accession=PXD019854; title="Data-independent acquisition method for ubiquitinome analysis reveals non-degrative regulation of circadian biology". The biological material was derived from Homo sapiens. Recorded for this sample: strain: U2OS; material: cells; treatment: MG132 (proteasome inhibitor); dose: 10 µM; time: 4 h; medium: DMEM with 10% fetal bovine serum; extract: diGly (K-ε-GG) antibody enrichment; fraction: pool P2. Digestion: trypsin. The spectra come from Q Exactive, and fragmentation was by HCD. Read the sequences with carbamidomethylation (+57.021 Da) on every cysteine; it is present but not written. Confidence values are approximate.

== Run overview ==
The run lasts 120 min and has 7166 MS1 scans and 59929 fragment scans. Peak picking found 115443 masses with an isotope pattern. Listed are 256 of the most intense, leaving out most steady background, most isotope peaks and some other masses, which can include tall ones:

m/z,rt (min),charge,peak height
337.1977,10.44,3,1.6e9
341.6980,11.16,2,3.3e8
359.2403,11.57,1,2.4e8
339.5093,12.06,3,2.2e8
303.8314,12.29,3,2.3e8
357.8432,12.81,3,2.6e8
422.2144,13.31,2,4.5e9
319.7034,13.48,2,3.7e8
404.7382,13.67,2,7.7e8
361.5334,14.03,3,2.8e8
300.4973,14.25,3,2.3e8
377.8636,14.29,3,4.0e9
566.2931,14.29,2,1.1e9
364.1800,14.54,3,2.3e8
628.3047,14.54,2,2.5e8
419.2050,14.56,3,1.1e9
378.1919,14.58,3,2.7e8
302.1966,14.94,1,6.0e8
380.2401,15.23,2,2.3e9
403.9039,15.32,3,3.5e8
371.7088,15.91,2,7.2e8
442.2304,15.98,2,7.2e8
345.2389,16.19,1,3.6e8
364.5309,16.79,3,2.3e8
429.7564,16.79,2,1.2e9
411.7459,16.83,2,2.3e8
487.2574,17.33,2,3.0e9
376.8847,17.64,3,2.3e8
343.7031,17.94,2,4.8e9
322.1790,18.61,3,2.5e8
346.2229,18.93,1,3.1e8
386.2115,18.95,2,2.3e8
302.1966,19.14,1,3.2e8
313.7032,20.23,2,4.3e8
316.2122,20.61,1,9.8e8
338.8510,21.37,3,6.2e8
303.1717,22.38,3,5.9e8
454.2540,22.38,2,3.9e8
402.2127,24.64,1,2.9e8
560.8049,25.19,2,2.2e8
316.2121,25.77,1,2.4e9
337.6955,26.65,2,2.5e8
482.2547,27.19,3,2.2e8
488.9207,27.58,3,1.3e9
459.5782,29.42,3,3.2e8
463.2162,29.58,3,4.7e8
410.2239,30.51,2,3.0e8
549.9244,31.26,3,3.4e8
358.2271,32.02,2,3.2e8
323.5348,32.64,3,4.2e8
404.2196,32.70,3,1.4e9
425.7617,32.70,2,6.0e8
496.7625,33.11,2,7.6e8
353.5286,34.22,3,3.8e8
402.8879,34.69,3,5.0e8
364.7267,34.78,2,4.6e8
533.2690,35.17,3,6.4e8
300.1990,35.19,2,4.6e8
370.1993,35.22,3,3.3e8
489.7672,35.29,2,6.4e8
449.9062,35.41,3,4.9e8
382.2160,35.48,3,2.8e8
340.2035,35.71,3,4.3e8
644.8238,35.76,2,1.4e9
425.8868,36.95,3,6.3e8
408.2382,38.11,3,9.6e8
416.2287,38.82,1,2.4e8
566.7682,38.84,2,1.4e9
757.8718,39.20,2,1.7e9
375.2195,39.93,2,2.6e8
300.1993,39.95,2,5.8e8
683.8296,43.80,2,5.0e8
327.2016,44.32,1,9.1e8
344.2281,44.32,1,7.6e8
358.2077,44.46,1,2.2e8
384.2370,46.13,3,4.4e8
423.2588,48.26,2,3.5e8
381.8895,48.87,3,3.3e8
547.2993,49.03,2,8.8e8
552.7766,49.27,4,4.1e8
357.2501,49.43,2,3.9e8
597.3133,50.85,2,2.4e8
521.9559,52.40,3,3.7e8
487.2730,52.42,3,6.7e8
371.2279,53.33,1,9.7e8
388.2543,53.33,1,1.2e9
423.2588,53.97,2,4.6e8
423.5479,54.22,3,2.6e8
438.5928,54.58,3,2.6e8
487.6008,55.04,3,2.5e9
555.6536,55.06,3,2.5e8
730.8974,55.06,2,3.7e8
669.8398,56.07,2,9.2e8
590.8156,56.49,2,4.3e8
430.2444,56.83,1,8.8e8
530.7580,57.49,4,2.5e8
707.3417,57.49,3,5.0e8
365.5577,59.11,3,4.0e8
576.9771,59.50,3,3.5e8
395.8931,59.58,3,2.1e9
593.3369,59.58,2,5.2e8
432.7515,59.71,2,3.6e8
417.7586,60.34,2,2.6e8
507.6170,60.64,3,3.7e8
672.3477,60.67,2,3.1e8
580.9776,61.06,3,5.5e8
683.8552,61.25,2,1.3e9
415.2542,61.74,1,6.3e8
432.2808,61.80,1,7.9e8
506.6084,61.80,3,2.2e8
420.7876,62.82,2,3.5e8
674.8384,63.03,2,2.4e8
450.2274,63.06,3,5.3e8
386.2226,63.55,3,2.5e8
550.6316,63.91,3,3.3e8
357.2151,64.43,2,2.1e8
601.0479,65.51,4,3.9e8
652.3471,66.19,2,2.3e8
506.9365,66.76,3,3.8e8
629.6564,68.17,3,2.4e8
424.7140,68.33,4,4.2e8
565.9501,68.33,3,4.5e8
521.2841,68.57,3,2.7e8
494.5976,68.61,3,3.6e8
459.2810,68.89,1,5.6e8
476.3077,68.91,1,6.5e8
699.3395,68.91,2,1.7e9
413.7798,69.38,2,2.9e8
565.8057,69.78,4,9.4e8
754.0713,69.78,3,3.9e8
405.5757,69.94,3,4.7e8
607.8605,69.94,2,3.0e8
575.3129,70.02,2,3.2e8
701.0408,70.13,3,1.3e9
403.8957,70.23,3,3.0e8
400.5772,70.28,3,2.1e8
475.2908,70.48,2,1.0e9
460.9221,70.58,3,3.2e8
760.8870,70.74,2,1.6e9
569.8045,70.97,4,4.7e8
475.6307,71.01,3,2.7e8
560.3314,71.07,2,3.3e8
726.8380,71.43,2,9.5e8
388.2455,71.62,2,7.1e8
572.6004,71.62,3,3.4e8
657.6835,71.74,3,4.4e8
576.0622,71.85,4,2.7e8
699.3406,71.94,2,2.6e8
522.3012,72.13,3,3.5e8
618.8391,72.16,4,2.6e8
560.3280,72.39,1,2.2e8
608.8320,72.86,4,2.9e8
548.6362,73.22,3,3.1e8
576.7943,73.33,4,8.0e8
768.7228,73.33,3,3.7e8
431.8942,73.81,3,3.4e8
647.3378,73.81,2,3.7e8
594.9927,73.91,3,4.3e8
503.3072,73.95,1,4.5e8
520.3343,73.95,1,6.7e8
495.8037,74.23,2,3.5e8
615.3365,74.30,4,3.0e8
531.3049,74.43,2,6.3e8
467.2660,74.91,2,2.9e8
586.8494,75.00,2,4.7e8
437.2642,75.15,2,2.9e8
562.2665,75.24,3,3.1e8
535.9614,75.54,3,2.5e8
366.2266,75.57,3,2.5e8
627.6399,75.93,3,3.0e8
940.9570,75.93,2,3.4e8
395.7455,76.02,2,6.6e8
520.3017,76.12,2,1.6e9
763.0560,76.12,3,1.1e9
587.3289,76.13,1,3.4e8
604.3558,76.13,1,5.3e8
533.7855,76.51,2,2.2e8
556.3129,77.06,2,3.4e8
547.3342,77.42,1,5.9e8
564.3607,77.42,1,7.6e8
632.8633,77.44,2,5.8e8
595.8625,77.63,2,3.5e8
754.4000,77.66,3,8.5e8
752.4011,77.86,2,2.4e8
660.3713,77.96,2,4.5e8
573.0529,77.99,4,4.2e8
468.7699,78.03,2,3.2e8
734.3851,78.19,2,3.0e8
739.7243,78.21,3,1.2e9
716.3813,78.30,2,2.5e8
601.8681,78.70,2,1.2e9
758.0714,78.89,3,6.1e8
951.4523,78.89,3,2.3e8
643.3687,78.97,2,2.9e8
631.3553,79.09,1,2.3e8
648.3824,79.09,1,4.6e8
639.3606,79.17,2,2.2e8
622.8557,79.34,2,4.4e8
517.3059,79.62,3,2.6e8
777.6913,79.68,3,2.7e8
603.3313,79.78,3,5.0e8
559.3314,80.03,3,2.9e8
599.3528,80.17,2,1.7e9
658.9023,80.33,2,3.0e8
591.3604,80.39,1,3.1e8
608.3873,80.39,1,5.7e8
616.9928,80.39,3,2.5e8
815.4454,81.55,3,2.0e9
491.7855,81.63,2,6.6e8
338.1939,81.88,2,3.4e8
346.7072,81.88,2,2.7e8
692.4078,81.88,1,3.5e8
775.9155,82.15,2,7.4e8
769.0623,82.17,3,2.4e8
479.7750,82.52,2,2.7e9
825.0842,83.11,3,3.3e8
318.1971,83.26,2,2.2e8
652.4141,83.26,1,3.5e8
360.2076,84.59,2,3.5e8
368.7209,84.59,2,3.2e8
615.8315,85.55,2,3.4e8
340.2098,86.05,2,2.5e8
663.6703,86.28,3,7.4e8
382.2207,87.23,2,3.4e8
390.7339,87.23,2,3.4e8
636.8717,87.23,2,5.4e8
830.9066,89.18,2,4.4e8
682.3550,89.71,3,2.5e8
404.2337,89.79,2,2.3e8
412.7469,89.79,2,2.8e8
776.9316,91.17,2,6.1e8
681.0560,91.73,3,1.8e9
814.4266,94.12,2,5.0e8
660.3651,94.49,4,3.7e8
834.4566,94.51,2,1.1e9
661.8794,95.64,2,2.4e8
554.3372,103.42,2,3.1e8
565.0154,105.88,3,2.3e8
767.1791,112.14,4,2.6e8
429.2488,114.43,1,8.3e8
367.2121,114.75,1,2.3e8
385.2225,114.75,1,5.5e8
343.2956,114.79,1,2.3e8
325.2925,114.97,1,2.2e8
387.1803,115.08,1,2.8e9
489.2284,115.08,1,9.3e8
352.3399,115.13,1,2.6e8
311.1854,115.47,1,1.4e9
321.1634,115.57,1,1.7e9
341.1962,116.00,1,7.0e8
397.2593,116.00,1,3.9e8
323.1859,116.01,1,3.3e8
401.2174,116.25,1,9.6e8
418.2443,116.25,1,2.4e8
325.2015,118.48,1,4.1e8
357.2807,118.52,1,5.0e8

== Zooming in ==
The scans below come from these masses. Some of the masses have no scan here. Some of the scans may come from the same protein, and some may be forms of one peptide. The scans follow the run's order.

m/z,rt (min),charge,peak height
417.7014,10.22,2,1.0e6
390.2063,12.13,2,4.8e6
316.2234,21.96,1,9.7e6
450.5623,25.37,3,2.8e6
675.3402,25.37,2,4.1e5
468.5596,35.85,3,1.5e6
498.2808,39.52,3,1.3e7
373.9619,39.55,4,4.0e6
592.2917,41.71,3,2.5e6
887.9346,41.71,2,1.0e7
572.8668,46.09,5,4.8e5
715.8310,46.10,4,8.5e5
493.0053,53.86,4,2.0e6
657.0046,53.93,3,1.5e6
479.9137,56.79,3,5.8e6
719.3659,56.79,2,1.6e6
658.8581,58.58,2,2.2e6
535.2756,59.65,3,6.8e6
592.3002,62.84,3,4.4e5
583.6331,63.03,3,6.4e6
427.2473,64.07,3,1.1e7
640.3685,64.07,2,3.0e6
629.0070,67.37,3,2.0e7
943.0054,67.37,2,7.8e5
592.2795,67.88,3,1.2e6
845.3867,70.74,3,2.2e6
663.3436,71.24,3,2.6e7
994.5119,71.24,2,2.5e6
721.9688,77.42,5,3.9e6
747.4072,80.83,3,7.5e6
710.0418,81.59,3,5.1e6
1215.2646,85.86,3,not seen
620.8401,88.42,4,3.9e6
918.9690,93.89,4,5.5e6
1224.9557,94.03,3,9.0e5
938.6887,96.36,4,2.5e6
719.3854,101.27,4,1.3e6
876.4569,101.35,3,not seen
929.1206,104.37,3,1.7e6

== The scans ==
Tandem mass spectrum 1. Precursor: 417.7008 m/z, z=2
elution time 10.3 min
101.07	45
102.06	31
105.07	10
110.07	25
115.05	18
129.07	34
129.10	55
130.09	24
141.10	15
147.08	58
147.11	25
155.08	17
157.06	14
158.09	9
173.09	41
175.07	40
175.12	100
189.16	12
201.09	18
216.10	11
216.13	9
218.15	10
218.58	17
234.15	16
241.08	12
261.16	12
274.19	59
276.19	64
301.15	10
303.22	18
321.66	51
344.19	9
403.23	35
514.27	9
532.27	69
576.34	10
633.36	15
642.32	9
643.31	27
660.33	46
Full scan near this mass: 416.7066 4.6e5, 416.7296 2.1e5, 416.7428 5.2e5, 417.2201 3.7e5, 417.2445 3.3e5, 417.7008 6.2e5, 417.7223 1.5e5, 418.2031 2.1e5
Matched peaks: 175.12: y1+; 274.19: y2+; 403.23: y3+; 532.27: y4+; 660.33: y5+; 175.07: b2+; 158.09: y1-NH3+; 514.27: y4-H2O+; 642.32: y5-H2O+; 643.31: y5-NH3+; 321.66: y5-H2O++; 157.06: b2-H2O+; 147.08: a2+; 216.10: int SQ; 101.07: imm(Q); 102.06: imm(E)
Peptide matches:
1. SSQEEVR: 0.95

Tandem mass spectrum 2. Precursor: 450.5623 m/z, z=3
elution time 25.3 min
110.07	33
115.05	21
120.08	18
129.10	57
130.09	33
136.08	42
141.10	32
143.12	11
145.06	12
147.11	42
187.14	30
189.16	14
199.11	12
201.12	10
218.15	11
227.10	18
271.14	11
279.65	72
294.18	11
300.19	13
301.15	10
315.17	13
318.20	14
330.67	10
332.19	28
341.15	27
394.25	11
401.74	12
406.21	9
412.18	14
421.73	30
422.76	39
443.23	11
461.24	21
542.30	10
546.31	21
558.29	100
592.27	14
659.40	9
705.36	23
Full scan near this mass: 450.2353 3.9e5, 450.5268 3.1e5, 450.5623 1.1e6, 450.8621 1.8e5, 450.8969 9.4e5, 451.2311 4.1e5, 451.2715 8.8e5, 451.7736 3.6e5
Matched peaks: 147.11: y1+; 218.15: y2+; 332.19: y3+; 461.24: y4+; 558.29: y5+; 279.65: y5++; 406.21: b2+; 592.27: b4+; 705.36: b5+; 129.10: y1-H2O+; 130.09: y1-NH3+; 201.12: y2-NH3+; 315.17: y3-NH3+; 443.23: y4-H2O+; 199.11: int PE-CO; 227.10: int PE; 341.15: int PEN; 412.18: int PENA; 542.30: int K(gg)ADL; 136.08: imm(Y)
Peptide matches:
1. YK(gg)ADLSPENAK: 0.99

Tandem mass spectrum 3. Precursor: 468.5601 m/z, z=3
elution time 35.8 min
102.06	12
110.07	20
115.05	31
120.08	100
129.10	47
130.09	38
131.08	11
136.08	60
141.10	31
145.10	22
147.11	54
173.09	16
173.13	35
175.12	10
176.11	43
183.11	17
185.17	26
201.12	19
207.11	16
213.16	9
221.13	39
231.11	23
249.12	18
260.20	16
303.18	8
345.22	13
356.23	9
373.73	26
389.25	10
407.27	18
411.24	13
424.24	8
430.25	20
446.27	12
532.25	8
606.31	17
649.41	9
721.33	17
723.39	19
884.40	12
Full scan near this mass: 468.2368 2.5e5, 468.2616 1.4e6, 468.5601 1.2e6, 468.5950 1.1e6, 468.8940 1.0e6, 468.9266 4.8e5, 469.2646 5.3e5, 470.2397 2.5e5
Matched peaks: 147.11: y1+; 389.25: y2+; 446.27: y3+; 606.31: y4+; 721.33: y5+; 884.40: y6+; 249.12: b2+; 129.10: y1-H2O+; 130.09: y1-NH3+; 231.11: b2-H2O+; 221.13: a2+; 145.10: int TA-CO; 173.09: int TA; 173.13: int TV-CO; 183.11: int TV-H2O; 201.12: int TV; 120.08: imm(F); 136.08: imm(Y)
Peptide matches:
1. FTVTAYDCGK(gg)K: 0.99

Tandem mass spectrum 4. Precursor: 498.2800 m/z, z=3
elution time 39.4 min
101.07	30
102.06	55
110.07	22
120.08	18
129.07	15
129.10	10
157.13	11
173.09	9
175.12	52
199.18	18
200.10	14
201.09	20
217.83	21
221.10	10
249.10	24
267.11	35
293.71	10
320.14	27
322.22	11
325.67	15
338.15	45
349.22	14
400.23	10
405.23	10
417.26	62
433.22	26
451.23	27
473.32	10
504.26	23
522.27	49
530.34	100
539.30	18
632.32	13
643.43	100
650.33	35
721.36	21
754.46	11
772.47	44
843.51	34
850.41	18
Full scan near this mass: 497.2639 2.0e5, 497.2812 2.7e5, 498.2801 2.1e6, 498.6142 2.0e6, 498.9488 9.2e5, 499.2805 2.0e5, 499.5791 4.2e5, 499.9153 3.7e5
Matched peaks: 175.12: y1+; 417.26: y2+; 530.34: y3+; 643.43: y4+; 322.22: y4++; 772.47: y5+; 843.51: y6+; 267.11: b2+; 338.15: b3+; 451.23: b4+; 522.27: b5+; 650.33: b6+; 325.67: b6++; 721.36: b7+; 850.41: b8+; 400.23: y2-NH3+; 754.46: y5-H2O+; 249.10: b2-H2O+; 320.14: b3-H2O+; 433.22: b4-H2O+; 504.26: b5-H2O+; 632.32: b6-H2O+; 102.06: a1+; 173.09: int AE-CO; 200.10: int AQ; 201.09: int AE; 101.07: imm(Q); 110.07: imm(H)
Peptide matches:
1. EHALAQAELLK(gg)R: 0.99

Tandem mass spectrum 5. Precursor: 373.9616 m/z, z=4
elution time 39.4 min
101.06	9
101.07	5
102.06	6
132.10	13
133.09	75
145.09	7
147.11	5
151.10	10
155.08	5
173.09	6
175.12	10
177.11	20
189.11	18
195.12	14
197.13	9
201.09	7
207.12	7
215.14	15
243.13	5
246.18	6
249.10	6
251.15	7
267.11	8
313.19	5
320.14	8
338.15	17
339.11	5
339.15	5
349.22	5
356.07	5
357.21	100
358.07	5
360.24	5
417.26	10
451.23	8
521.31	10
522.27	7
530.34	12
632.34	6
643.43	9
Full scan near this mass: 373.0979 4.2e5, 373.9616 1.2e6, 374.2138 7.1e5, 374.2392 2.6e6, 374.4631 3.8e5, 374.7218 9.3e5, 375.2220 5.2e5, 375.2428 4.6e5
The same neutral mass as scan 4, in a different charge state and at about the same time. The peaks in common include that scan's b2+, b3+, b4+, b5+, y1+, y2+, y3+ and y4+.
Matched peaks: 175.12: y1+; 417.26: y2+; 530.34: y3+; 643.43: y4+; 267.11: b2+; 338.15: b3+; 451.23: b4+; 522.27: b5+; 249.10: b2-H2O+; 320.14: b3-H2O+; 102.06: a1+; 313.19: int LAQ; 101.07: imm(Q)
Peptide matches:
1. EHALAQAELLK(gg)R: 0.99

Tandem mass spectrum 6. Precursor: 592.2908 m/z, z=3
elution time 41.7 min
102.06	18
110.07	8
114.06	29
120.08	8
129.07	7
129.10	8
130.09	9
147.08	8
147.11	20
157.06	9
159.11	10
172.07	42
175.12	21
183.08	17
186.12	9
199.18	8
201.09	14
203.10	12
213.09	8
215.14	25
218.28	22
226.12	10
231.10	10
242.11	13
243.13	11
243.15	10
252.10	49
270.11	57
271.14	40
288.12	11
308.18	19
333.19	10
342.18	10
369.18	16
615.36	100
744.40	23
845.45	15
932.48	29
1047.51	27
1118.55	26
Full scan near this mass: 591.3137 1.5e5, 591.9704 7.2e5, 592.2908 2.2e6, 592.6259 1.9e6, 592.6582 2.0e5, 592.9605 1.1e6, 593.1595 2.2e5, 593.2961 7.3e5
Matched peaks: 175.12: y1+; 615.36: y4+; 308.18: y4++; 744.40: y5+; 845.45: y6+; 932.48: y7+; 1047.51: y8+; 1118.55: y9+; 114.06: b1+; 201.09: b2+; 288.12: b3+; 183.08: b2-H2O+; 270.11: b3-H2O+; 369.18: b4-H2O+; 172.07: int GN; 203.10: int TE-CO; 213.09: int TE-H2O; 231.10: int TE; 271.14: int VGN; 342.18: int GNVA; 102.06: imm(E)
Peptide matches:
1. (ac)-ASSVGNVADSTEPTK(gg)R: 0.99

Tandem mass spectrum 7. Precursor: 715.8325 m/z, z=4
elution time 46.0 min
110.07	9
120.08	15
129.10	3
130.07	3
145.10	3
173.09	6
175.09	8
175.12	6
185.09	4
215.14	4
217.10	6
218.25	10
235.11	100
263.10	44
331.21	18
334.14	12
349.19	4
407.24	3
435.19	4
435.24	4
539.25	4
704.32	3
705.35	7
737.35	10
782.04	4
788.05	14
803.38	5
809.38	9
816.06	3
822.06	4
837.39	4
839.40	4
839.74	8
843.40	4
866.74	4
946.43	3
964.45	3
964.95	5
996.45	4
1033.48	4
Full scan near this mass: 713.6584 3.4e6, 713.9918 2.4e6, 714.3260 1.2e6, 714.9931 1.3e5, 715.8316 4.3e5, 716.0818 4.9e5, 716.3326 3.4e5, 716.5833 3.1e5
Matched peaks: 175.12: y1+; 331.21: y3+; 539.25: y9++; 737.35: y12++; 996.45: y17++; 809.38: y21+++; 866.74: y23+++; 263.10: b2+; 334.14: b3+; 435.19: b4+; 705.35: y12-CH4SO++; 964.45: y17-CH4SO++; 235.11: a2+; 145.10: int AT-CO; 173.09: int AT; 185.09: int PS; 435.24: int PSLH; 110.07: imm(H); 120.08: imm(F); 964.95: y17-CH4SO++ isotope
Peptide matches:
1. DFATPSLHTSDQSPGK(gg)HM(ox)VTM(ox)DGVR: 0.90

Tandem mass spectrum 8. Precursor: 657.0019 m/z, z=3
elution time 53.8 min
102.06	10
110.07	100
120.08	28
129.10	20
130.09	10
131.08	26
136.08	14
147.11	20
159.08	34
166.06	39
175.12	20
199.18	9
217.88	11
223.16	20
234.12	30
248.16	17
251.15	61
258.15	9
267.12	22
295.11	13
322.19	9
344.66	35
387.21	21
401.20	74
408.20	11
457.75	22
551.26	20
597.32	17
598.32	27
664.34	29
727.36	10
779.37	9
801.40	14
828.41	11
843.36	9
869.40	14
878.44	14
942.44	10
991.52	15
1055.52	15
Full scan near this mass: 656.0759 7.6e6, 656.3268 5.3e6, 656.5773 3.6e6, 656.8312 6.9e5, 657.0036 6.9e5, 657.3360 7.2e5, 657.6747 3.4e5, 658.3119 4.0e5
Matched peaks: 147.11: y1+; 248.16: y2+; 843.36: y7+; 942.44: y8+; 1055.52: y9+; 251.15: b2+; 551.26: b5+; 664.34: b6+; 801.40: b7+; 401.20: b7++; 457.75: b8++; 129.10: y1-H2O+; 130.09: y1-NH3+; 779.37: y7-CH4SO+; 878.44: y8-CH4SO+; 991.52: y9-CH4SO+; 223.16: a2+; 110.07: imm(H); 136.08: imm(Y)
Peptide matches:
1. IHQDGIHILVNM(ox)NGYTK: 0.99

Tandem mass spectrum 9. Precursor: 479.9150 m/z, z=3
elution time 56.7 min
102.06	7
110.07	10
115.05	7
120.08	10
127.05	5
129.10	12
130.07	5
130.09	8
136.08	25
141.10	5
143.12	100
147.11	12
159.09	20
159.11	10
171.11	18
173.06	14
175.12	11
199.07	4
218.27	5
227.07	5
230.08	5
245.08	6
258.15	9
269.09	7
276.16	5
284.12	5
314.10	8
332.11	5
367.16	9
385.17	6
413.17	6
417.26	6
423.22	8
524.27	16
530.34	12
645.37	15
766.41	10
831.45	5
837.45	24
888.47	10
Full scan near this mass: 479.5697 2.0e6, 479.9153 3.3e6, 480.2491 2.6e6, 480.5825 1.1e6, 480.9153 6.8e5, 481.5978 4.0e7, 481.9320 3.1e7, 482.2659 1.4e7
Matched peaks: 147.11: y1+; 276.16: y2+; 423.22: y3+; 524.27: y4+; 766.41: y5+; 837.45: y6+; 171.11: b2+; 129.10: y1-H2O+; 130.09: y1-NH3+; 258.15: y2-H2O+; 143.12: a2+; 227.07: int ED-H2O; 245.08: int ED; 314.10: int EDS-H2O; 332.11: int EDS; 102.06: imm(E); 120.08: imm(F)
Peptide matches:
1. GLEDSVAK(gg)TFEK: 0.99

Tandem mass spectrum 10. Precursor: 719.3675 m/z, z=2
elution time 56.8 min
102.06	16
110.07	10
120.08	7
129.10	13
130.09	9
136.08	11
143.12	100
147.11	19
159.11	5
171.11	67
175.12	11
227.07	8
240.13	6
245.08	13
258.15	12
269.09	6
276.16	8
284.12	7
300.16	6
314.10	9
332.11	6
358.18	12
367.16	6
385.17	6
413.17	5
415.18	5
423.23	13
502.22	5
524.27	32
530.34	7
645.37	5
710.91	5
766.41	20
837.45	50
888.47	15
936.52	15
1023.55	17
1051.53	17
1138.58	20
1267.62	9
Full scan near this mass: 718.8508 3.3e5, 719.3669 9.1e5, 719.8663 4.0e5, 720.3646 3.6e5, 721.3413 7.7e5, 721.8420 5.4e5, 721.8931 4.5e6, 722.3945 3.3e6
The same neutral mass as scan 9, at another charge and at about the same time. Recurring here: scan 9's b2+, y1+, y2+, y3+, y4+, y5+ and y6+.
Matched peaks: 147.11: y1+; 276.16: y2+; 423.23: y3+; 524.27: y4+; 766.41: y5+; 837.45: y6+; 936.52: y7+; 1023.55: y8+; 1138.58: y9+; 1267.62: y10+; 171.11: b2+; 300.16: b3+; 415.18: b4+; 502.22: b5+; 129.10: y1-H2O+; 130.09: y1-NH3+; 258.15: y2-H2O+; 143.12: a2+; 227.07: int ED-H2O; 245.08: int ED; 314.10: int EDS-H2O; 332.11: int EDS; 102.06: imm(E); 120.08: imm(F)
Peptide matches:
1. GLEDSVAK(gg)TFEK: 0.99

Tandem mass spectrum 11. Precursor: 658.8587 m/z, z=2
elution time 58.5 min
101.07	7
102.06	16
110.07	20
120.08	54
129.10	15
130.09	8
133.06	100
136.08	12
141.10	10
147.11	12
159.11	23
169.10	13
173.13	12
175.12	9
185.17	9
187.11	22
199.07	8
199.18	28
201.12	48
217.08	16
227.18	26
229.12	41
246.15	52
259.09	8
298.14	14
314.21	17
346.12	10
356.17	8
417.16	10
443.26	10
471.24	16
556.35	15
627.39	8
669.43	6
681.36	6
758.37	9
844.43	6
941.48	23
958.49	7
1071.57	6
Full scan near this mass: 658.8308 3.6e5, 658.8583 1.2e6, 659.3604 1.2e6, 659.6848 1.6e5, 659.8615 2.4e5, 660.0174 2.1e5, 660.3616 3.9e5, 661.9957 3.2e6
Matched peaks: 133.06: y1+; 246.15: y2+; 187.11: b2+; 758.37: b6+; 958.49: b8+; 1071.57: b9+; 229.12: y2-NH3+; 169.10: b2-H2O+; 298.14: b3-H2O+; 159.11: a2+; 173.13: int SI-CO; 199.07: int SE-H2O; 199.18: int IL-CO; 201.12: int SI; 217.08: int SE; 227.18: int IL; 259.09: int EE; 314.21: int SIL; 346.12: int SEE; 417.16: int SEEA; 443.26: int K(gg)SI; 556.35: int K(gg)SIL; 102.06: imm(E)
Peptide matches:
1. VSEEAK(gg)SILLN: 0.99

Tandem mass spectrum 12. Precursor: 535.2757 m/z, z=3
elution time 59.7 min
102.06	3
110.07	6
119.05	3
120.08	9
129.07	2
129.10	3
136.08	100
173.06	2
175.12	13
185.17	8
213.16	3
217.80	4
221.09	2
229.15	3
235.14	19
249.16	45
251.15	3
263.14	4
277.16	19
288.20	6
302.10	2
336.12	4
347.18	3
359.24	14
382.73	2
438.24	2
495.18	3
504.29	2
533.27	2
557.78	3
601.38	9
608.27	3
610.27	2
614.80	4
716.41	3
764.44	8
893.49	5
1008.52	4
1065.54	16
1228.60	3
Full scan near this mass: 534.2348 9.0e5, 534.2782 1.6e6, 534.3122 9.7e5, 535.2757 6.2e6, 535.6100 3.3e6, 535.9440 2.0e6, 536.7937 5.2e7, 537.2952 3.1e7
Matched peaks: 175.12: y1+; 288.20: y2+; 359.24: y3+; 601.38: y4+; 764.44: y5+; 382.73: y5++; 893.49: y6+; 1008.52: y7+; 1065.54: y8+; 533.27: y8++; 1228.60: y9+; 614.80: y9++; 277.16: b2+; 438.24: y6-H2O++; 249.16: a2+; 173.06: int GD; 185.17: int LV-CO; 213.16: int LV; 221.09: int YG; 235.14: int VY-CO; 263.14: int VY; 302.10: int GDE; 336.12: int YGD; 102.06: imm(E); 136.08: imm(Y)
Peptide matches:
1. YLVYGDEYK(gg)ALR: 0.99

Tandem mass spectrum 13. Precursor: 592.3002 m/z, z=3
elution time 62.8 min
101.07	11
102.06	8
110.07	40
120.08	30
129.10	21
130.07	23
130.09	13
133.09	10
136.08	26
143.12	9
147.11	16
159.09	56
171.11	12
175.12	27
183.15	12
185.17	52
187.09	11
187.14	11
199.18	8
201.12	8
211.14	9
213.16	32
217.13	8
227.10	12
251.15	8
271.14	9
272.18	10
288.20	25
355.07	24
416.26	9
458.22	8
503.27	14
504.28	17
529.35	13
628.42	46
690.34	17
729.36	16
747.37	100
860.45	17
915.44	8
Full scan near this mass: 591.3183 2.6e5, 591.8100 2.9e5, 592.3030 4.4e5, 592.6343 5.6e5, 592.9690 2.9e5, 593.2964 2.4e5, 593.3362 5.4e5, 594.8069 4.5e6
Matched peaks: 175.12: y1+; 288.20: y2+; 504.28: y4+; 690.34: y6+; 747.37: y7+; 860.45: y8+; 503.27: b3+; 729.36: b5+; 915.44: b6+; 458.22: b6++; 102.06: imm(E); 159.09: imm(W)
Peptide matches:
1. LK(gg)M(ox)PEWIGGESELR: 0.99

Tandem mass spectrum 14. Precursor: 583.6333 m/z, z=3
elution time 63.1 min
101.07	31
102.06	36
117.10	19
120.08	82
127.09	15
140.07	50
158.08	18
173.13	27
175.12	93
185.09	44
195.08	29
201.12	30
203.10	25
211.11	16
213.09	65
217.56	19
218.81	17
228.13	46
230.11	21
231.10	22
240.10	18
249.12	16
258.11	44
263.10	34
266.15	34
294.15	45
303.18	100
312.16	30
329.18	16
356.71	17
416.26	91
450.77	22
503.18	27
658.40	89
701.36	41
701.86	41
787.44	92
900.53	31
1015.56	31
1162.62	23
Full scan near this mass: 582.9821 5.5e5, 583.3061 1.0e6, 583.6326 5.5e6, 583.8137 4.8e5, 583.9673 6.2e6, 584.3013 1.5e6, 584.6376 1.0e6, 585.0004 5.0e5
Matched peaks: 175.12: y1+; 303.18: y2+; 416.26: y3+; 658.40: y4+; 787.44: y5+; 900.53: y6+; 450.77: y6++; 1015.56: y7+; 1162.62: y8+; 231.10: b2+; 701.36: y10-H2O++; 213.09: b2-H2O+; 312.16: b3-H2O+; 102.06: a1+; 203.10: a2+; 173.13: int TV-CO; 201.12: int TV; 228.13: int VQ; 230.11: int QE-CO; 240.10: int QE-H2O; 258.11: int QE; 263.10: int FD; 329.18: int TVQ; 101.07: imm(Q); 120.08: imm(F); 701.86: y10-H2O++ isotope
Peptide matches:
1. ETVQEFDLEK(gg)IQR: 0.99

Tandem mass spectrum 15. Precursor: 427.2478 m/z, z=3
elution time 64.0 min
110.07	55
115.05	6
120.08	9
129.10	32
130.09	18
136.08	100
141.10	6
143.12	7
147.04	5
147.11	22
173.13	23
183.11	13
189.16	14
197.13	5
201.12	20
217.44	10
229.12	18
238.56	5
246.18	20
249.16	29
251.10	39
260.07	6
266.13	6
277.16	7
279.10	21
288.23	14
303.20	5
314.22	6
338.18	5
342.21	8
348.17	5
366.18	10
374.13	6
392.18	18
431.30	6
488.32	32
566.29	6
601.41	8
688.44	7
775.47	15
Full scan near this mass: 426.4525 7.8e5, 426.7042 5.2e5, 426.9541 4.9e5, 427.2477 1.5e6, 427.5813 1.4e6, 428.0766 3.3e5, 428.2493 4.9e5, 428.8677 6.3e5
Matched peaks: 147.11: y1+; 246.18: y2+; 488.32: y3+; 601.41: y4+; 688.44: y5+; 775.47: y6+; 229.12: b2+; 392.18: b3+; 129.10: y1-H2O+; 130.09: y1-NH3+; 201.12: a2+; 249.16: int YL-CO; 251.10: int DY-CO; 277.16: int YL; 279.10: int DY; 314.22: int K(gg)V-CO; 342.21: int K(gg)V; 136.08: imm(Y)
Peptide matches:
1. LDYLSSLK(gg)VK: 0.99

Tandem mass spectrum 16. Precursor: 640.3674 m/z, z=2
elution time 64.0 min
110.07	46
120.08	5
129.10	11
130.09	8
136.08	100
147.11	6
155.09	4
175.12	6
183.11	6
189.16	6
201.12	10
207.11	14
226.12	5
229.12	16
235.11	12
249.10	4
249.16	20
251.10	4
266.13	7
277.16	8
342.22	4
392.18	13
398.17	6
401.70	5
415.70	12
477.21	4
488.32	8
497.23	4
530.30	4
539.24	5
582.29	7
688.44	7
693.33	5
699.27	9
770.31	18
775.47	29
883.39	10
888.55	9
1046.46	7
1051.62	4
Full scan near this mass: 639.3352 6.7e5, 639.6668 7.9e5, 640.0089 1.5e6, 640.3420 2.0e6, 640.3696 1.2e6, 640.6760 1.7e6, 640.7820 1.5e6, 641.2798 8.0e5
The same neutral mass as scan 15, at another charge and at about the same time. The peaks in common include scan 15's b2+, b3+, y1+, y3+, y5+ and y6+.
Matched peaks: 147.11: y1+; 488.32: y3+; 688.44: y5+; 775.47: y6+; 888.55: y7+; 1051.62: y8+; 229.12: b2+; 392.18: b3+; 129.10: y1-H2O+; 130.09: y1-NH3+; 201.12: a2+; 249.16: int YL-CO; 277.16: int YL; 342.22: int K(gg)V; 530.30: int SSLK(gg); 136.08: imm(Y)
Peptide matches:
1. LDYLSSLK(gg)VK: 0.99
Likely interfering peptide: AYYLACGFCR [z=2] - 175.12: y1+; 235.11: b2+; 398.17: b3+; 539.24: y4+; 699.27: y5+; 770.31: y6+; 883.39: y7+; 1046.46: y8+

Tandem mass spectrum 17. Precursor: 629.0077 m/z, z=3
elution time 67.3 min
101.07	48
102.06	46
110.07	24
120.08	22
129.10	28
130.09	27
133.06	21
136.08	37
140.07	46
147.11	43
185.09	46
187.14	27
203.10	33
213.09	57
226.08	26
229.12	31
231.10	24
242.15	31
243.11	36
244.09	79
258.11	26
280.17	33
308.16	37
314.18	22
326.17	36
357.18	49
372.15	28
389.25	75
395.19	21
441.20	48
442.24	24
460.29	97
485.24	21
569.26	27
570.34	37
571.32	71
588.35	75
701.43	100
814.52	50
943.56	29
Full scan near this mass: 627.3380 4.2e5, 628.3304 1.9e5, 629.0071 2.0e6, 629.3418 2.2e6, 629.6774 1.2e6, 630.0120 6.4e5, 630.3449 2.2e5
Matched peaks: 147.11: y1+; 389.25: y2+; 460.29: y3+; 588.35: y4+; 701.43: y5+; 814.52: y6+; 943.56: y7+; 231.10: b2+; 129.10: y1-H2O+; 130.09: y1-NH3+; 570.34: y4-H2O+; 571.32: y4-NH3+; 213.09: b2-H2O+; 326.17: b3-H2O+; 441.20: b4-H2O+; 569.26: b5-H2O+; 102.06: a1+; 203.10: a2+; 229.12: int LD; 242.15: int QI; 243.11: int NQ; 244.09: int DQ; 258.11: int QE; 314.18: int AK(gg); 357.18: int LDQ; 372.15: int NQE; 442.24: int QAK(gg); 485.24: int INQE; 101.07: imm(Q)
Peptide matches:
1. ETLDQINQELIQAK(gg)K: 0.99

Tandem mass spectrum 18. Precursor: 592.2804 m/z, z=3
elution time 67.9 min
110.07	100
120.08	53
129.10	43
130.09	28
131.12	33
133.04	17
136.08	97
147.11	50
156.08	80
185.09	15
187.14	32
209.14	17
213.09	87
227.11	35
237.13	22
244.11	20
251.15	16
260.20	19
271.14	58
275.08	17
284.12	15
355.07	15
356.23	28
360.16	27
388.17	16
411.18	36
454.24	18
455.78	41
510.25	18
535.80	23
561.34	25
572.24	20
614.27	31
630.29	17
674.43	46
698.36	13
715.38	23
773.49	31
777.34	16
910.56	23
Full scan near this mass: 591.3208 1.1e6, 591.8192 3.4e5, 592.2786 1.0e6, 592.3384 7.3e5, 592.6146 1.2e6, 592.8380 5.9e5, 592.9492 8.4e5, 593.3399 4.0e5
Matched peaks: 156.08: y1+; 227.11: y2+; 454.24: y4+; 614.27: y5+; 777.34: y6+; 356.23: b2+; 715.38: b5+; 698.36: b5-NH3+; 284.12: int PDA; 360.16: int PDF; 388.17: int CNL; 572.24: int PDFPD; 110.07: imm(H); 120.08: imm(F); 133.04: imm(C(cam)); 136.08: imm(Y)
Peptide matches:
1. LK(gg)PDFPDAYCNLAH: 0.99

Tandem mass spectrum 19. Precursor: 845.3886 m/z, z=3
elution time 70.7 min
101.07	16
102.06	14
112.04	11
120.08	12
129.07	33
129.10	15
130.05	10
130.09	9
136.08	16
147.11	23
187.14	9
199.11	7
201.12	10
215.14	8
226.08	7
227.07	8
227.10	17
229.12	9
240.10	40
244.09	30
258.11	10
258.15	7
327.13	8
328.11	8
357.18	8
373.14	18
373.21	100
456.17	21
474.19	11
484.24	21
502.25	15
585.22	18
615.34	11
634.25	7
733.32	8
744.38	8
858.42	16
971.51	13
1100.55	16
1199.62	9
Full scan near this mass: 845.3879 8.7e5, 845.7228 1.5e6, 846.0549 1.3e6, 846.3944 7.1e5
Matched peaks: 147.11: y1+; 373.21: y3+; 502.25: y4+; 615.34: y5+; 744.38: y6+; 858.42: y7+; 971.51: y8+; 1100.55: y9+; 1199.62: y10+; 130.05: b1+; 258.11: b2+; 373.14: b3+; 474.19: b4+; 129.10: y1-H2O+; 130.09: y1-NH3+; 258.15: y2-H2O+; 484.24: y4-H2O+; 240.10: b2-H2O+; 456.17: b4-H2O+; 585.22: b5-H2O+; 102.06: a1+; 199.11: int EP-CO; 201.12: int EV-CO; 227.10: int EP; 229.12: int EV; 244.09: int QD; 357.18: int ELN; 634.25: int DM(ox)K(gg)E; 101.07: imm(Q)
Peptide matches:
1. (ac)-SQDTEVDM(ox)K(gg)EVELNELEPEK: 0.99

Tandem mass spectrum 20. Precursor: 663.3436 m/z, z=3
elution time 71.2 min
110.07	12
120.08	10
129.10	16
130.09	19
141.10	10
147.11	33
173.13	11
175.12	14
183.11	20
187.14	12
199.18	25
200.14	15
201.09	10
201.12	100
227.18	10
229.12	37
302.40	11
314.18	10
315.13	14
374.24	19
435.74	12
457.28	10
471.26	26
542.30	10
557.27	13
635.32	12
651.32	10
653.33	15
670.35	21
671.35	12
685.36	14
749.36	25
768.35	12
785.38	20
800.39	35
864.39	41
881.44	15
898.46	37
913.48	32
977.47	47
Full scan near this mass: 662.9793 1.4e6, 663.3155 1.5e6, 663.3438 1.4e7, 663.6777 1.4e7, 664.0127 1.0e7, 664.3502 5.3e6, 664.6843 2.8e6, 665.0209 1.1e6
Matched peaks: 147.11: y1+; 374.24: y3+; 635.32: y5+; 749.36: y6+; 864.39: y7+; 977.47: y8+; 229.12: b2+; 471.26: b3+; 542.30: b4+; 785.38: b6+; 898.46: b7+; 129.10: y1-H2O+; 130.09: y1-NH3+; 457.28: y4-CH4SO+; 685.36: y6-CH4SO+; 800.39: y7-CH4SO+; 913.48: y8-CH4SO+; 653.33: b5-H2O+; 768.35: b6-NH3+; 881.44: b7-NH3+; 201.12: a2+; 199.18: int LL-CO; 201.09: int AE; 227.18: int LL; 314.18: int K(gg)A; 315.13: int AEN; 557.27: int K(gg)AEN
Peptide matches:
1. DLK(gg)AENLLLDNNM(ox)NIK: 0.99

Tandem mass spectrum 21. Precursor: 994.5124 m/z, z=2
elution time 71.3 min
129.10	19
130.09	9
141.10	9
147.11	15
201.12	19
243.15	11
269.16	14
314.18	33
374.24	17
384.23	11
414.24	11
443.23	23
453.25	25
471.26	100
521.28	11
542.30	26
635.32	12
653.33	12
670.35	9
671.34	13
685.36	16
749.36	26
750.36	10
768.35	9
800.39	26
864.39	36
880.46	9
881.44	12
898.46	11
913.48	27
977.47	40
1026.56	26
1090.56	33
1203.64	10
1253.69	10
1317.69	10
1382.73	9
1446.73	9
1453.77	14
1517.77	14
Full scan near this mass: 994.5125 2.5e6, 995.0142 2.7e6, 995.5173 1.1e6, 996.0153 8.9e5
Same neutral mass as scan 20, at another charge and at about the same time. The peaks in common include scan 20's b4+, b7+, y1+, y3+, y5+, y6+, y7+ and y8+.
Matched peaks: 147.11: y1+; 374.24: y3+; 521.28: y4+; 635.32: y5+; 749.36: y6+; 864.39: y7+; 977.47: y8+; 1090.56: y9+; 1203.64: y10+; 1317.69: y11+; 1446.73: y12+; 1517.77: y13+; 880.46: y14++; 471.26: b3+; 542.30: b4+; 671.34: b5+; 898.46: b7+; 129.10: y1-H2O+; 130.09: y1-NH3+; 685.36: y6-CH4SO+; 800.39: y7-CH4SO+; 913.48: y8-CH4SO+; 1026.56: y9-CH4SO+; 1253.69: y11-CH4SO+; 1382.73: y12-CH4SO+; 1453.77: y13-CH4SO+; 453.25: b3-H2O+; 653.33: b5-H2O+; 768.35: b6-NH3+; 881.44: b7-NH3+; 201.12: a2+; 314.18: int K(gg)A; 443.23: int K(gg)AE
Peptide matches:
1. DLK(gg)AENLLLDNNM(ox)NIK: 0.99

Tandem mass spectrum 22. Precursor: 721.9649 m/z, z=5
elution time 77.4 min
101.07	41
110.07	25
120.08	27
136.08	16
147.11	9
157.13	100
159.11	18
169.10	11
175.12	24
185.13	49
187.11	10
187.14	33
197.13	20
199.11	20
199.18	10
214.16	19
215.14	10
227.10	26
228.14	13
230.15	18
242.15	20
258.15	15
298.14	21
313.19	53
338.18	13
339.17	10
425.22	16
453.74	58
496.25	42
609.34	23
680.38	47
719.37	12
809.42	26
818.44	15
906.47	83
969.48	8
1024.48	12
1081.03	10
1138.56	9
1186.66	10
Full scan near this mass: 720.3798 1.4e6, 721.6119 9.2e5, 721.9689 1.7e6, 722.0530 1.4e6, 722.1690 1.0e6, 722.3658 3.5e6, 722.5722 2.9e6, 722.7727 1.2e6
Matched peaks: 175.12: y1+; 338.18: y2+; 425.22: y3+; 496.25: y4+; 609.34: y5+; 680.38: y6+; 809.42: y7+; 906.47: y8+; 453.74: y8++; 185.13: b2+; 313.19: b3+; 157.13: a2+; 169.10: int PA; 199.11: int PE-CO; 214.16: int IQ-CO; 227.10: int PE; 228.14: int IN; 242.15: int IQ; 298.14: int PEA; 101.07: imm(Q); 110.07: imm(H); 120.08: imm(F); 136.08: imm(Y)
Peptide matches:
1. AIQINPAFADAHSNLASIHK(gg)DSGNIPEAIASYR: 0.90

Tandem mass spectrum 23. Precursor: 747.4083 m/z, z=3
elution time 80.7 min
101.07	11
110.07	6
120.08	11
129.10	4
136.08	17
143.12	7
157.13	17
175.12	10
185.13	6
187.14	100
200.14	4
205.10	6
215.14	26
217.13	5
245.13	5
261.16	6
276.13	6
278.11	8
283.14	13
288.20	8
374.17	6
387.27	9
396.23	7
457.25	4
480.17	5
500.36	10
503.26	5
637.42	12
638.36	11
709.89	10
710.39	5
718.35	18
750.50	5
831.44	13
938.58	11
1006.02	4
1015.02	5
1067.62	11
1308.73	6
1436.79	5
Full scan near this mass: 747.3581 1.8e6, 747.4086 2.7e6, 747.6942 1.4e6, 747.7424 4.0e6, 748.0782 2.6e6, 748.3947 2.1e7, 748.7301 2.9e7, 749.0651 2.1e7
Matched peaks: 261.16: y3+; 503.26: y5+; 718.35: y7+; 831.44: y8+; 185.13: b2+; 129.10: y1-H2O+; 157.13: a2+; 101.07: imm(Q); 120.08: imm(F)
Peptide matches:
1. ALPGQLK(gg)PFETLLSQNQGGK: 0.90

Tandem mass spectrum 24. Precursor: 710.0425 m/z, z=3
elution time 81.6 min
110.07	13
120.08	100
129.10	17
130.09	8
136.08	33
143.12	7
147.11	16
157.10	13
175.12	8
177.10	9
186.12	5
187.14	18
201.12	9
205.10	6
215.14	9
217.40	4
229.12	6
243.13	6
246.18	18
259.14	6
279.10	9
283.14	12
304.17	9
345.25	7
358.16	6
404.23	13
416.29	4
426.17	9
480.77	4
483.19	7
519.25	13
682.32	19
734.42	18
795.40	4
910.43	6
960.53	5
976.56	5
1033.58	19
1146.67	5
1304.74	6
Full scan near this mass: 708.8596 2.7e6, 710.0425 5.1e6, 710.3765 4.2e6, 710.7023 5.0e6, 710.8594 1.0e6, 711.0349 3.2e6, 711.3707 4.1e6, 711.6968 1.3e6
Matched peaks: 147.11: y1+; 246.18: y2+; 345.25: y3+; 416.29: y4+; 734.42: y7+; 976.56: y8+; 1033.58: y9+; 1146.67: y10+; 1304.74: y12+; 157.10: b2+; 304.17: b3+; 130.09: y1-NH3+; 129.10: a2+; 177.10: int GF-CO; 187.14: int TL-CO; 201.12: int DI-CO; 205.10: int GF; 215.14: int TL; 229.12: int DI; 243.13: int IE; 279.10: int YD; 358.16: int DIE; 426.17: int FYD; 483.19: int GFYD; 120.08: imm(F); 136.08: imm(Y)
Peptide matches:
1. VGFYDIEGTLGK(gg)GNFAVVK: 0.99

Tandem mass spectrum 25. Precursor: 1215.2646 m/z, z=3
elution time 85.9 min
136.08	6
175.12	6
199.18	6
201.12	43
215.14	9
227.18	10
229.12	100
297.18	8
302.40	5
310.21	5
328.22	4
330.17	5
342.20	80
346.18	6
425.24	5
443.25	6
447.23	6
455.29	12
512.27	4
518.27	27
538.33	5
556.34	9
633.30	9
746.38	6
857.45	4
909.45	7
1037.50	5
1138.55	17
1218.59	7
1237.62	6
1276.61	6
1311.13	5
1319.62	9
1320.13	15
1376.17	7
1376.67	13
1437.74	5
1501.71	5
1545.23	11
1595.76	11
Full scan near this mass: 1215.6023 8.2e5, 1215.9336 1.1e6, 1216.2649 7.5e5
Matched peaks: 175.12: y1+; 346.18: y3+; 447.23: y4+; 518.27: y5+; 633.30: y6+; 746.38: y7+; 909.45: y8+; 1037.50: y9+; 1138.55: y10+; 1237.62: y11+; 1437.74: y13+; 1218.59: y22++; 1319.62: y24++; 1376.17: y25++; 229.12: b2+; 342.20: b3+; 455.29: b4+; 556.34: b5+; 538.33: b5-H2O+; 201.12: a2+; 199.18: int LL-CO; 215.14: int LT; 227.18: int LL; 310.21: int LLT-H2O; 328.22: int LLT; 136.08: imm(Y); 1320.13: y24++ isotope; 1376.67: y25++ isotope
Peptide matches:
1. DLLLTSSYLSDSGSTGEHTK(gg)SLVTQYLN(deam)ATGNR: 0.90

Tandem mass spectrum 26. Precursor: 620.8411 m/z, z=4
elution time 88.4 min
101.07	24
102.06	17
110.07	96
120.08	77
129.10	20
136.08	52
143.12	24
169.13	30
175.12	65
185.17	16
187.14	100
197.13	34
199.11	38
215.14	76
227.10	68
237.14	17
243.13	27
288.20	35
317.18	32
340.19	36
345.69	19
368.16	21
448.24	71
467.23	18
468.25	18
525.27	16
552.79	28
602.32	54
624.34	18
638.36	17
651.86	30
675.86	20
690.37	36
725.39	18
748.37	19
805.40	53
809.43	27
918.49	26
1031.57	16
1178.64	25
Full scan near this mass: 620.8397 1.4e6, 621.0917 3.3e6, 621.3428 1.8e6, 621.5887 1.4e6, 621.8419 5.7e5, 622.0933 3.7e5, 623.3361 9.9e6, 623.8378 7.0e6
Matched peaks: 175.12: y1+; 288.20: y2+; 448.24: y3+; 690.37: y4+; 345.69: y4++; 805.40: y5+; 918.49: y6+; 1031.57: y7+; 1178.64: y8+; 197.13: b2+; 624.34: b6+; 602.32: b11++; 651.86: b12++; 725.39: b13++; 169.13: a2+; 199.11: int PE-CO; 215.14: int EL-CO; 227.10: int PE; 237.14: int HV; 243.13: int EL; 340.19: int PEL; 368.16: int TEH; 467.23: int VTEH; 468.25: int PELQ; 525.27: int PELQG; 638.36: int PELQGL; 101.07: imm(Q); 102.06: imm(E); 110.07: imm(H); 120.08: imm(F)
Peptide matches:
1. VPELQGLVTEHVFLLDK(gg)CLR: 0.99

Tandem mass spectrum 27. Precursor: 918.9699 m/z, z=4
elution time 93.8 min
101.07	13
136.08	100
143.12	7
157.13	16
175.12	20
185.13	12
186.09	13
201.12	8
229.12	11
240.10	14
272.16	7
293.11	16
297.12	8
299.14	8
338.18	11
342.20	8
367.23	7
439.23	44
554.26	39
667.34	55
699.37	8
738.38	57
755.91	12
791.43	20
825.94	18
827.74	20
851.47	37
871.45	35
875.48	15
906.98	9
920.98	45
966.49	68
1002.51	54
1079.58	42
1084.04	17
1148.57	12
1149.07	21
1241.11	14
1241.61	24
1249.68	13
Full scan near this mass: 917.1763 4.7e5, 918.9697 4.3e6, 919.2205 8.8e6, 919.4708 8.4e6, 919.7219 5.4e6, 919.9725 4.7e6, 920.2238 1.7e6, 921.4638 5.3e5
Matched peaks: 175.12: y1+; 338.18: y2+; 439.23: y3+; 554.26: y4+; 667.34: y5+; 738.38: y6+; 851.47: y7+; 966.49: y8+; 1079.58: y9+; 1249.68: y11+; 185.13: b2+; 272.16: b3+; 699.37: b14++; 755.91: b15++; 791.43: b16++; 871.45: b17++; 920.98: b18++; 1002.51: b19++; 1084.04: b20++; 1148.57: b21++; 1241.11: b23++; 827.74: b23+++; 367.23: b4-H2O+; 157.13: a2+; 186.09: int QG; 201.12: int LS; 229.12: int ID; 293.11: int YE; 342.20: int LID; 101.07: imm(Q); 136.08: imm(Y); 1149.07: b21++ isotope; 1241.61: b23++ isotope
Peptide matches:
1. ALSLSPNHAVVHGNLACVYYEQGLIDLAIDTYR: 0.99

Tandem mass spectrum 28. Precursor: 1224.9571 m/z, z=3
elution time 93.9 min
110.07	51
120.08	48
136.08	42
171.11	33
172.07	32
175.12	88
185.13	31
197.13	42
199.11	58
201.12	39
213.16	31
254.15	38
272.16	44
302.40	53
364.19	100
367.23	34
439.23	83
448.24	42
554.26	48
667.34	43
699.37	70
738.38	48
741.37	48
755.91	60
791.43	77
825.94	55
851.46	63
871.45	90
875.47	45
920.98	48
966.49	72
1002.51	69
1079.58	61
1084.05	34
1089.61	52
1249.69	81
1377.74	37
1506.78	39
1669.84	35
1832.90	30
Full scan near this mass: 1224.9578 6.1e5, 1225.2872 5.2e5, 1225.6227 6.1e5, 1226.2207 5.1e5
Same neutral mass as scan 27, at another charge and at about the same time. Recurring here: scan 27's y3+, y4+, y5+, y6+, y7+, y8+, y9+ and y11+.
Matched peaks: 175.12: y1+; 439.23: y3+; 554.26: y4+; 667.34: y5+; 738.38: y6+; 851.46: y7+; 966.49: y8+; 1079.58: y9+; 1249.69: y11+; 1377.74: y12+; 1506.78: y13+; 1669.84: y14+; 1832.90: y15+; 185.13: b2+; 272.16: b3+; 1089.61: b11+; 699.37: b14++; 755.91: b15++; 791.43: b16++; 871.45: b17++; 920.98: b18++; 1002.51: b19++; 1084.05: b20++; 254.15: b3-H2O+; 367.23: b4-H2O+; 171.11: int AV; 172.07: int GN; 201.12: int LS; 110.07: imm(H); 136.08: imm(Y)
Peptide matches:
1. ALSLSPNHAVVHGNLACVYYEQGLIDLAIDTYR: 0.99

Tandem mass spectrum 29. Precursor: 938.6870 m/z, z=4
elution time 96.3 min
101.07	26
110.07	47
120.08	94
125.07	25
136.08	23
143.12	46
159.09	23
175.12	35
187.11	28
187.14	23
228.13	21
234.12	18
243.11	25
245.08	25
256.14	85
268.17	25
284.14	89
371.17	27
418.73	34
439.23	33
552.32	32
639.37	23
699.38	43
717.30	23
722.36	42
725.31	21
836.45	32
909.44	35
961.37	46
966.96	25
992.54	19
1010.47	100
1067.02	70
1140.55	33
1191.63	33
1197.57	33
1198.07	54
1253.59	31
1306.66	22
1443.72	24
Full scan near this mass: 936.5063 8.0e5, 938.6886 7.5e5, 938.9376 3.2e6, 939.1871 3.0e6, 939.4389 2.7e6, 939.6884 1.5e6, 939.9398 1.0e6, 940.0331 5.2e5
Matched peaks: 175.12: y1+; 439.23: y3+; 552.32: y4+; 699.38: y5+; 418.73: y6++; 992.54: y8+; 1191.63: y11+; 1306.66: y12+; 1443.72: y13+; 722.36: y13++; 909.44: y16++; 966.96: y17++; 1010.47: y18++; 1067.02: y19++; 1140.55: y20++; 1197.57: y21++; 268.17: b3+; 143.12: a2+; 187.11: int SV; 228.13: int VQ; 243.11: int QN; 245.08: int ED; 256.14: int PW-CO; 284.14: int PW; 371.17: int PWS; 717.30: int PWSCSV; 101.07: imm(Q); 110.07: imm(H); 120.08: imm(F); 136.08: imm(Y); 159.09: imm(W); 1198.07: y21++ isotope
Peptide matches:
1. GLPWSCSVEDVQNFLSDCTIHDGAAGVHFIYTR: 0.99

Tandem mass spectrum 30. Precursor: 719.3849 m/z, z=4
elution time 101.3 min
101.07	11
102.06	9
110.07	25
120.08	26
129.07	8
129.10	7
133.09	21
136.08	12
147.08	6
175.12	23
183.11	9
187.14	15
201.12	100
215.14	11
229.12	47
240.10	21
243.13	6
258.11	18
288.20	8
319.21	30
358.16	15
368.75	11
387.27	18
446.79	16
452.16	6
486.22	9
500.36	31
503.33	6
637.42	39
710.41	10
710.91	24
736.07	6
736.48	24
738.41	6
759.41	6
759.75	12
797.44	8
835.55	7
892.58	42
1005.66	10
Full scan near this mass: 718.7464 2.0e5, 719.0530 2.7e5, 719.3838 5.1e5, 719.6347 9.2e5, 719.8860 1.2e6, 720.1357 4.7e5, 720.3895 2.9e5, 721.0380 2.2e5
Matched peaks: 175.12: y1+; 288.20: y2+; 387.27: y3+; 500.36: y4+; 637.42: y5+; 319.21: y5++; 736.48: y6+; 368.75: y6++; 835.55: y7+; 892.58: y8+; 446.79: y8++; 1005.66: y9+; 503.33: y9++; 759.41: y20+++; 229.12: b2+; 358.16: b3+; 486.22: b4+; 201.12: a2+; 187.14: int TI-CO; 215.14: int TI; 240.10: int EQ-H2O; 243.13: int LE; 258.11: int EQ; 101.07: imm(Q); 102.06: imm(E); 110.07: imm(H); 759.75: y20+++ isotope
Peptide matches:
1. DLEQLAK(gg)M(ox)LGHSADETIGVVHLVLR: 0.99

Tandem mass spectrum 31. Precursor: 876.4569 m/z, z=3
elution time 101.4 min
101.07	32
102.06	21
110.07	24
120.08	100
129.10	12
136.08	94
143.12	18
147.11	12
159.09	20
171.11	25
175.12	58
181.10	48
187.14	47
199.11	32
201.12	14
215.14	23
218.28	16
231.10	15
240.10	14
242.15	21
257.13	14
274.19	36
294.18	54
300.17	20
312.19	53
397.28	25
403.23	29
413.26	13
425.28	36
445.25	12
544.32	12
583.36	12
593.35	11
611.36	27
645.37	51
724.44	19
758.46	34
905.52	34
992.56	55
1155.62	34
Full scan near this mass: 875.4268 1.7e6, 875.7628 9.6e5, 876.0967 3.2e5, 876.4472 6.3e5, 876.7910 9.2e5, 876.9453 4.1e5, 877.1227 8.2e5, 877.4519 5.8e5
Matched peaks: 175.12: y1+; 274.19: y2+; 403.23: y3+; 645.37: y4+; 758.46: y5+; 905.52: y6+; 992.56: y7+; 1155.62: y8+; 199.11: b2+; 312.19: b3+; 425.28: b4+; 611.36: b5+; 724.44: b6+; 181.10: b2-H2O+; 294.18: b3-H2O+; 593.35: b5-H2O+; 171.11: a2+; 397.28: a4+; 583.36: a5+; 187.14: int TL-CO; 215.14: int TL; 231.10: int TE; 242.15: int LQ; 257.13: int QQ; 300.17: int LW; 413.26: int LLW; 101.07: imm(Q); 102.06: imm(E); 120.08: imm(F); 136.08: imm(Y); 159.09: imm(W)
Peptide matches:
1. PTLLWLQQFDTEYSFLK(gg)EVR: 0.99

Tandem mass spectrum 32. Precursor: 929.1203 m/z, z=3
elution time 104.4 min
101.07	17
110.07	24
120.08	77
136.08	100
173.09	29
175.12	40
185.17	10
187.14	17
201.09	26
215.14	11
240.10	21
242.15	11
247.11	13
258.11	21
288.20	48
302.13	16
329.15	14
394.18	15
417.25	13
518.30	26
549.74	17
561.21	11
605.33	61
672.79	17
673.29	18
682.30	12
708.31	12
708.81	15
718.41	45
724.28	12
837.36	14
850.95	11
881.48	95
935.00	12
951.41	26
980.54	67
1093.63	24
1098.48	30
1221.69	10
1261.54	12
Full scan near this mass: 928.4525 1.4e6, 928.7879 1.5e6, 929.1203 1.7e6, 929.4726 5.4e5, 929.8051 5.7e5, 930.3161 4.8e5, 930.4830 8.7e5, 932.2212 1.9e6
Matched peaks: 175.12: y1+; 288.20: y2+; 417.25: y3+; 518.30: y4+; 605.33: y5+; 718.41: y6+; 881.48: y7+; 980.54: y8+; 1093.63: y9+; 1221.69: y10+; 561.21: b4+; 724.28: b5+; 837.36: b6+; 951.41: b7+; 1098.48: b8+; 549.74: b8++; 1261.54: b9+; 672.79: b10-H2O++; 708.31: b11-H2O++; 173.09: int TA; 201.09: int AE; 240.10: int EQ-H2O; 242.15: int QL; 258.11: int EQ; 302.13: int TAE; 329.15: int AEQ; 101.07: imm(Q); 110.07: imm(H); 120.08: imm(F); 136.08: imm(Y); 673.29: b10-H2O++ isotope; 708.81: b11-H2O++ isotope
Peptide matches:
1. M(ox)EHFYLNFYTAEQLVYLSTELR selected as M+2: 0.95

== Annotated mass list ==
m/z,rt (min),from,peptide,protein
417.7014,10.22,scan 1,SSQEEVR,HNRNPF
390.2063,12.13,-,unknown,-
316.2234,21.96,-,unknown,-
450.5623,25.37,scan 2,YK(gg)ADLSPENAK,RNF213
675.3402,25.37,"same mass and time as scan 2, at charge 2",YK(gg)ADLSPENAK,RNF213
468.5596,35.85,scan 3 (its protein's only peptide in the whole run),FTVTAYDCGK(gg)K,CLSTN3 (rests on one peptide)
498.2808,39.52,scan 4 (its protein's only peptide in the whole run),EHALAQAELLK(gg)R,SCAMP1 (rests on one peptide)
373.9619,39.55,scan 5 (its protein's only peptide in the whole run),EHALAQAELLK(gg)R,SCAMP1 (rests on one peptide)
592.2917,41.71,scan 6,(ac)-ASSVGNVADSTEPTK(gg)R,OGT
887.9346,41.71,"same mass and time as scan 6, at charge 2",(ac)-ASSVGNVADSTEPTK(gg)R,OGT
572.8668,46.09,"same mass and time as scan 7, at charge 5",DFATPSLHTSDQSPGK(gg)HM(ox)VTM(ox)DGVR,RNF213
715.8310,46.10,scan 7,DFATPSLHTSDQSPGK(gg)HM(ox)VTM(ox)DGVR,RNF213
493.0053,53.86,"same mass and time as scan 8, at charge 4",IHQDGIHILVNM(ox)NGYTK,OGT
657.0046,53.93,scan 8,IHQDGIHILVNM(ox)NGYTK,OGT
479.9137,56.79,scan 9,GLEDSVAK(gg)TFEK,RNF213
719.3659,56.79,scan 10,GLEDSVAK(gg)TFEK,RNF213
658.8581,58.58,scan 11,VSEEAK(gg)SILLN,RNF213
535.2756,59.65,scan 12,YLVYGDEYK(gg)ALR,RNF213
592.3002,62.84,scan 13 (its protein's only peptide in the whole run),LK(gg)M(ox)PEWIGGESELR,JOSD1 (rests on one peptide)
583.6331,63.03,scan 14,ETVQEFDLEK(gg)IQR,RNF213
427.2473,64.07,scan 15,LDYLSSLK(gg)VK,SLC3A2
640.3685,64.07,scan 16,LDYLSSLK(gg)VK,SLC3A2
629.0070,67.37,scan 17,ETLDQINQELIQAK(gg)K,RNF213
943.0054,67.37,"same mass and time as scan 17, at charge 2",ETLDQINQELIQAK(gg)K,RNF213
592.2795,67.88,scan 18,LK(gg)PDFPDAYCNLAH,OGT
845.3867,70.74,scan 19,(ac)-SQDTEVDM(ox)K(gg)EVELNELEPEK,SLC3A2
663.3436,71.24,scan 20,DLK(gg)AENLLLDNNM(ox)NIK,SIK2
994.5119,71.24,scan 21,DLK(gg)AENLLLDNNM(ox)NIK,SIK2
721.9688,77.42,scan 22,AIQINPAFADAHSNLASIHK(gg)DSGNIPEAIASYR,OGT
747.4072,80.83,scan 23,ALPGQLK(gg)PFETLLSQNQGGK,GSTP1
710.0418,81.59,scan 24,VGFYDIEGTLGK(gg)GNFAVVK,SIK2
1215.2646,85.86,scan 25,DLLLTSSYLSDSGSTGEHTK(gg)SLVTQYLN(deam)ATGNR,SLC3A2
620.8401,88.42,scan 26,VPELQGLVTEHVFLLDK(gg)CLR,RNF213
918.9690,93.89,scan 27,ALSLSPNHAVVHGNLACVYYEQGLIDLAIDTYR,OGT
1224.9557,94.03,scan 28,ALSLSPNHAVVHGNLACVYYEQGLIDLAIDTYR,OGT
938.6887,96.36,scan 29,GLPWSCSVEDVQNFLSDCTIHDGAAGVHFIYTR,HNRNPF
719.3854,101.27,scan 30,DLEQLAK(gg)M(ox)LGHSADETIGVVHLVLR,RNF213
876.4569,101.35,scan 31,PTLLWLQQFDTEYSFLK(gg)EVR,RNF213
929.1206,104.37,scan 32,M(ox)EHFYLNFYTAEQLVYLSTELR selected as M+2,RNF213

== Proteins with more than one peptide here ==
- Scans 1 and 29: 2 peptides of Heterogeneous nuclear ribonucleoprotein F (HNRNPF, P52597). These scans cover residues 17-49 and 186-192 of its 415 residues.
- Scans 2, 7, 9, 10, 11, 12, 14, 17, 26, 30, 31 and 32: 11 peptides of E3 ubiquitin-protein ligase RNF213 (RNF213, Q63HN8). These scans cover residues 986-997, 1391-1405, 1696-1717, 2261-2285, 3250-3260, 3344-3363, 3941-3960, 4327-4338, 4623-4647, 4946-4958 and 5105-5115 of its 5207 residues.
- Scans 6, 8, 18, 22, 27 and 28: 5 peptides of UDP-N-acetylglucosamine--peptide N-acetylglucosaminyltransferase 110 kDa subunit (OGT, O15294). These scans cover residues 2-17, 251-283, 421-453, 458-471 and 628-644 of its 1046 residues.
- Scans 15, 16, 19 and 25: 3 peptides of Amino acid transporter heavy chain SLC3A2 (SLC3A2, P08195). These scans cover residues 103-122, 248-257 and 397-429 of its 630 residues.
- Scans 20, 21 and 24: 2 peptides of Serine/threonine-protein kinase SIK2 (SIK2, Q9H0K1). These scans cover residues 17-35 and 142-157 of its 926 residues.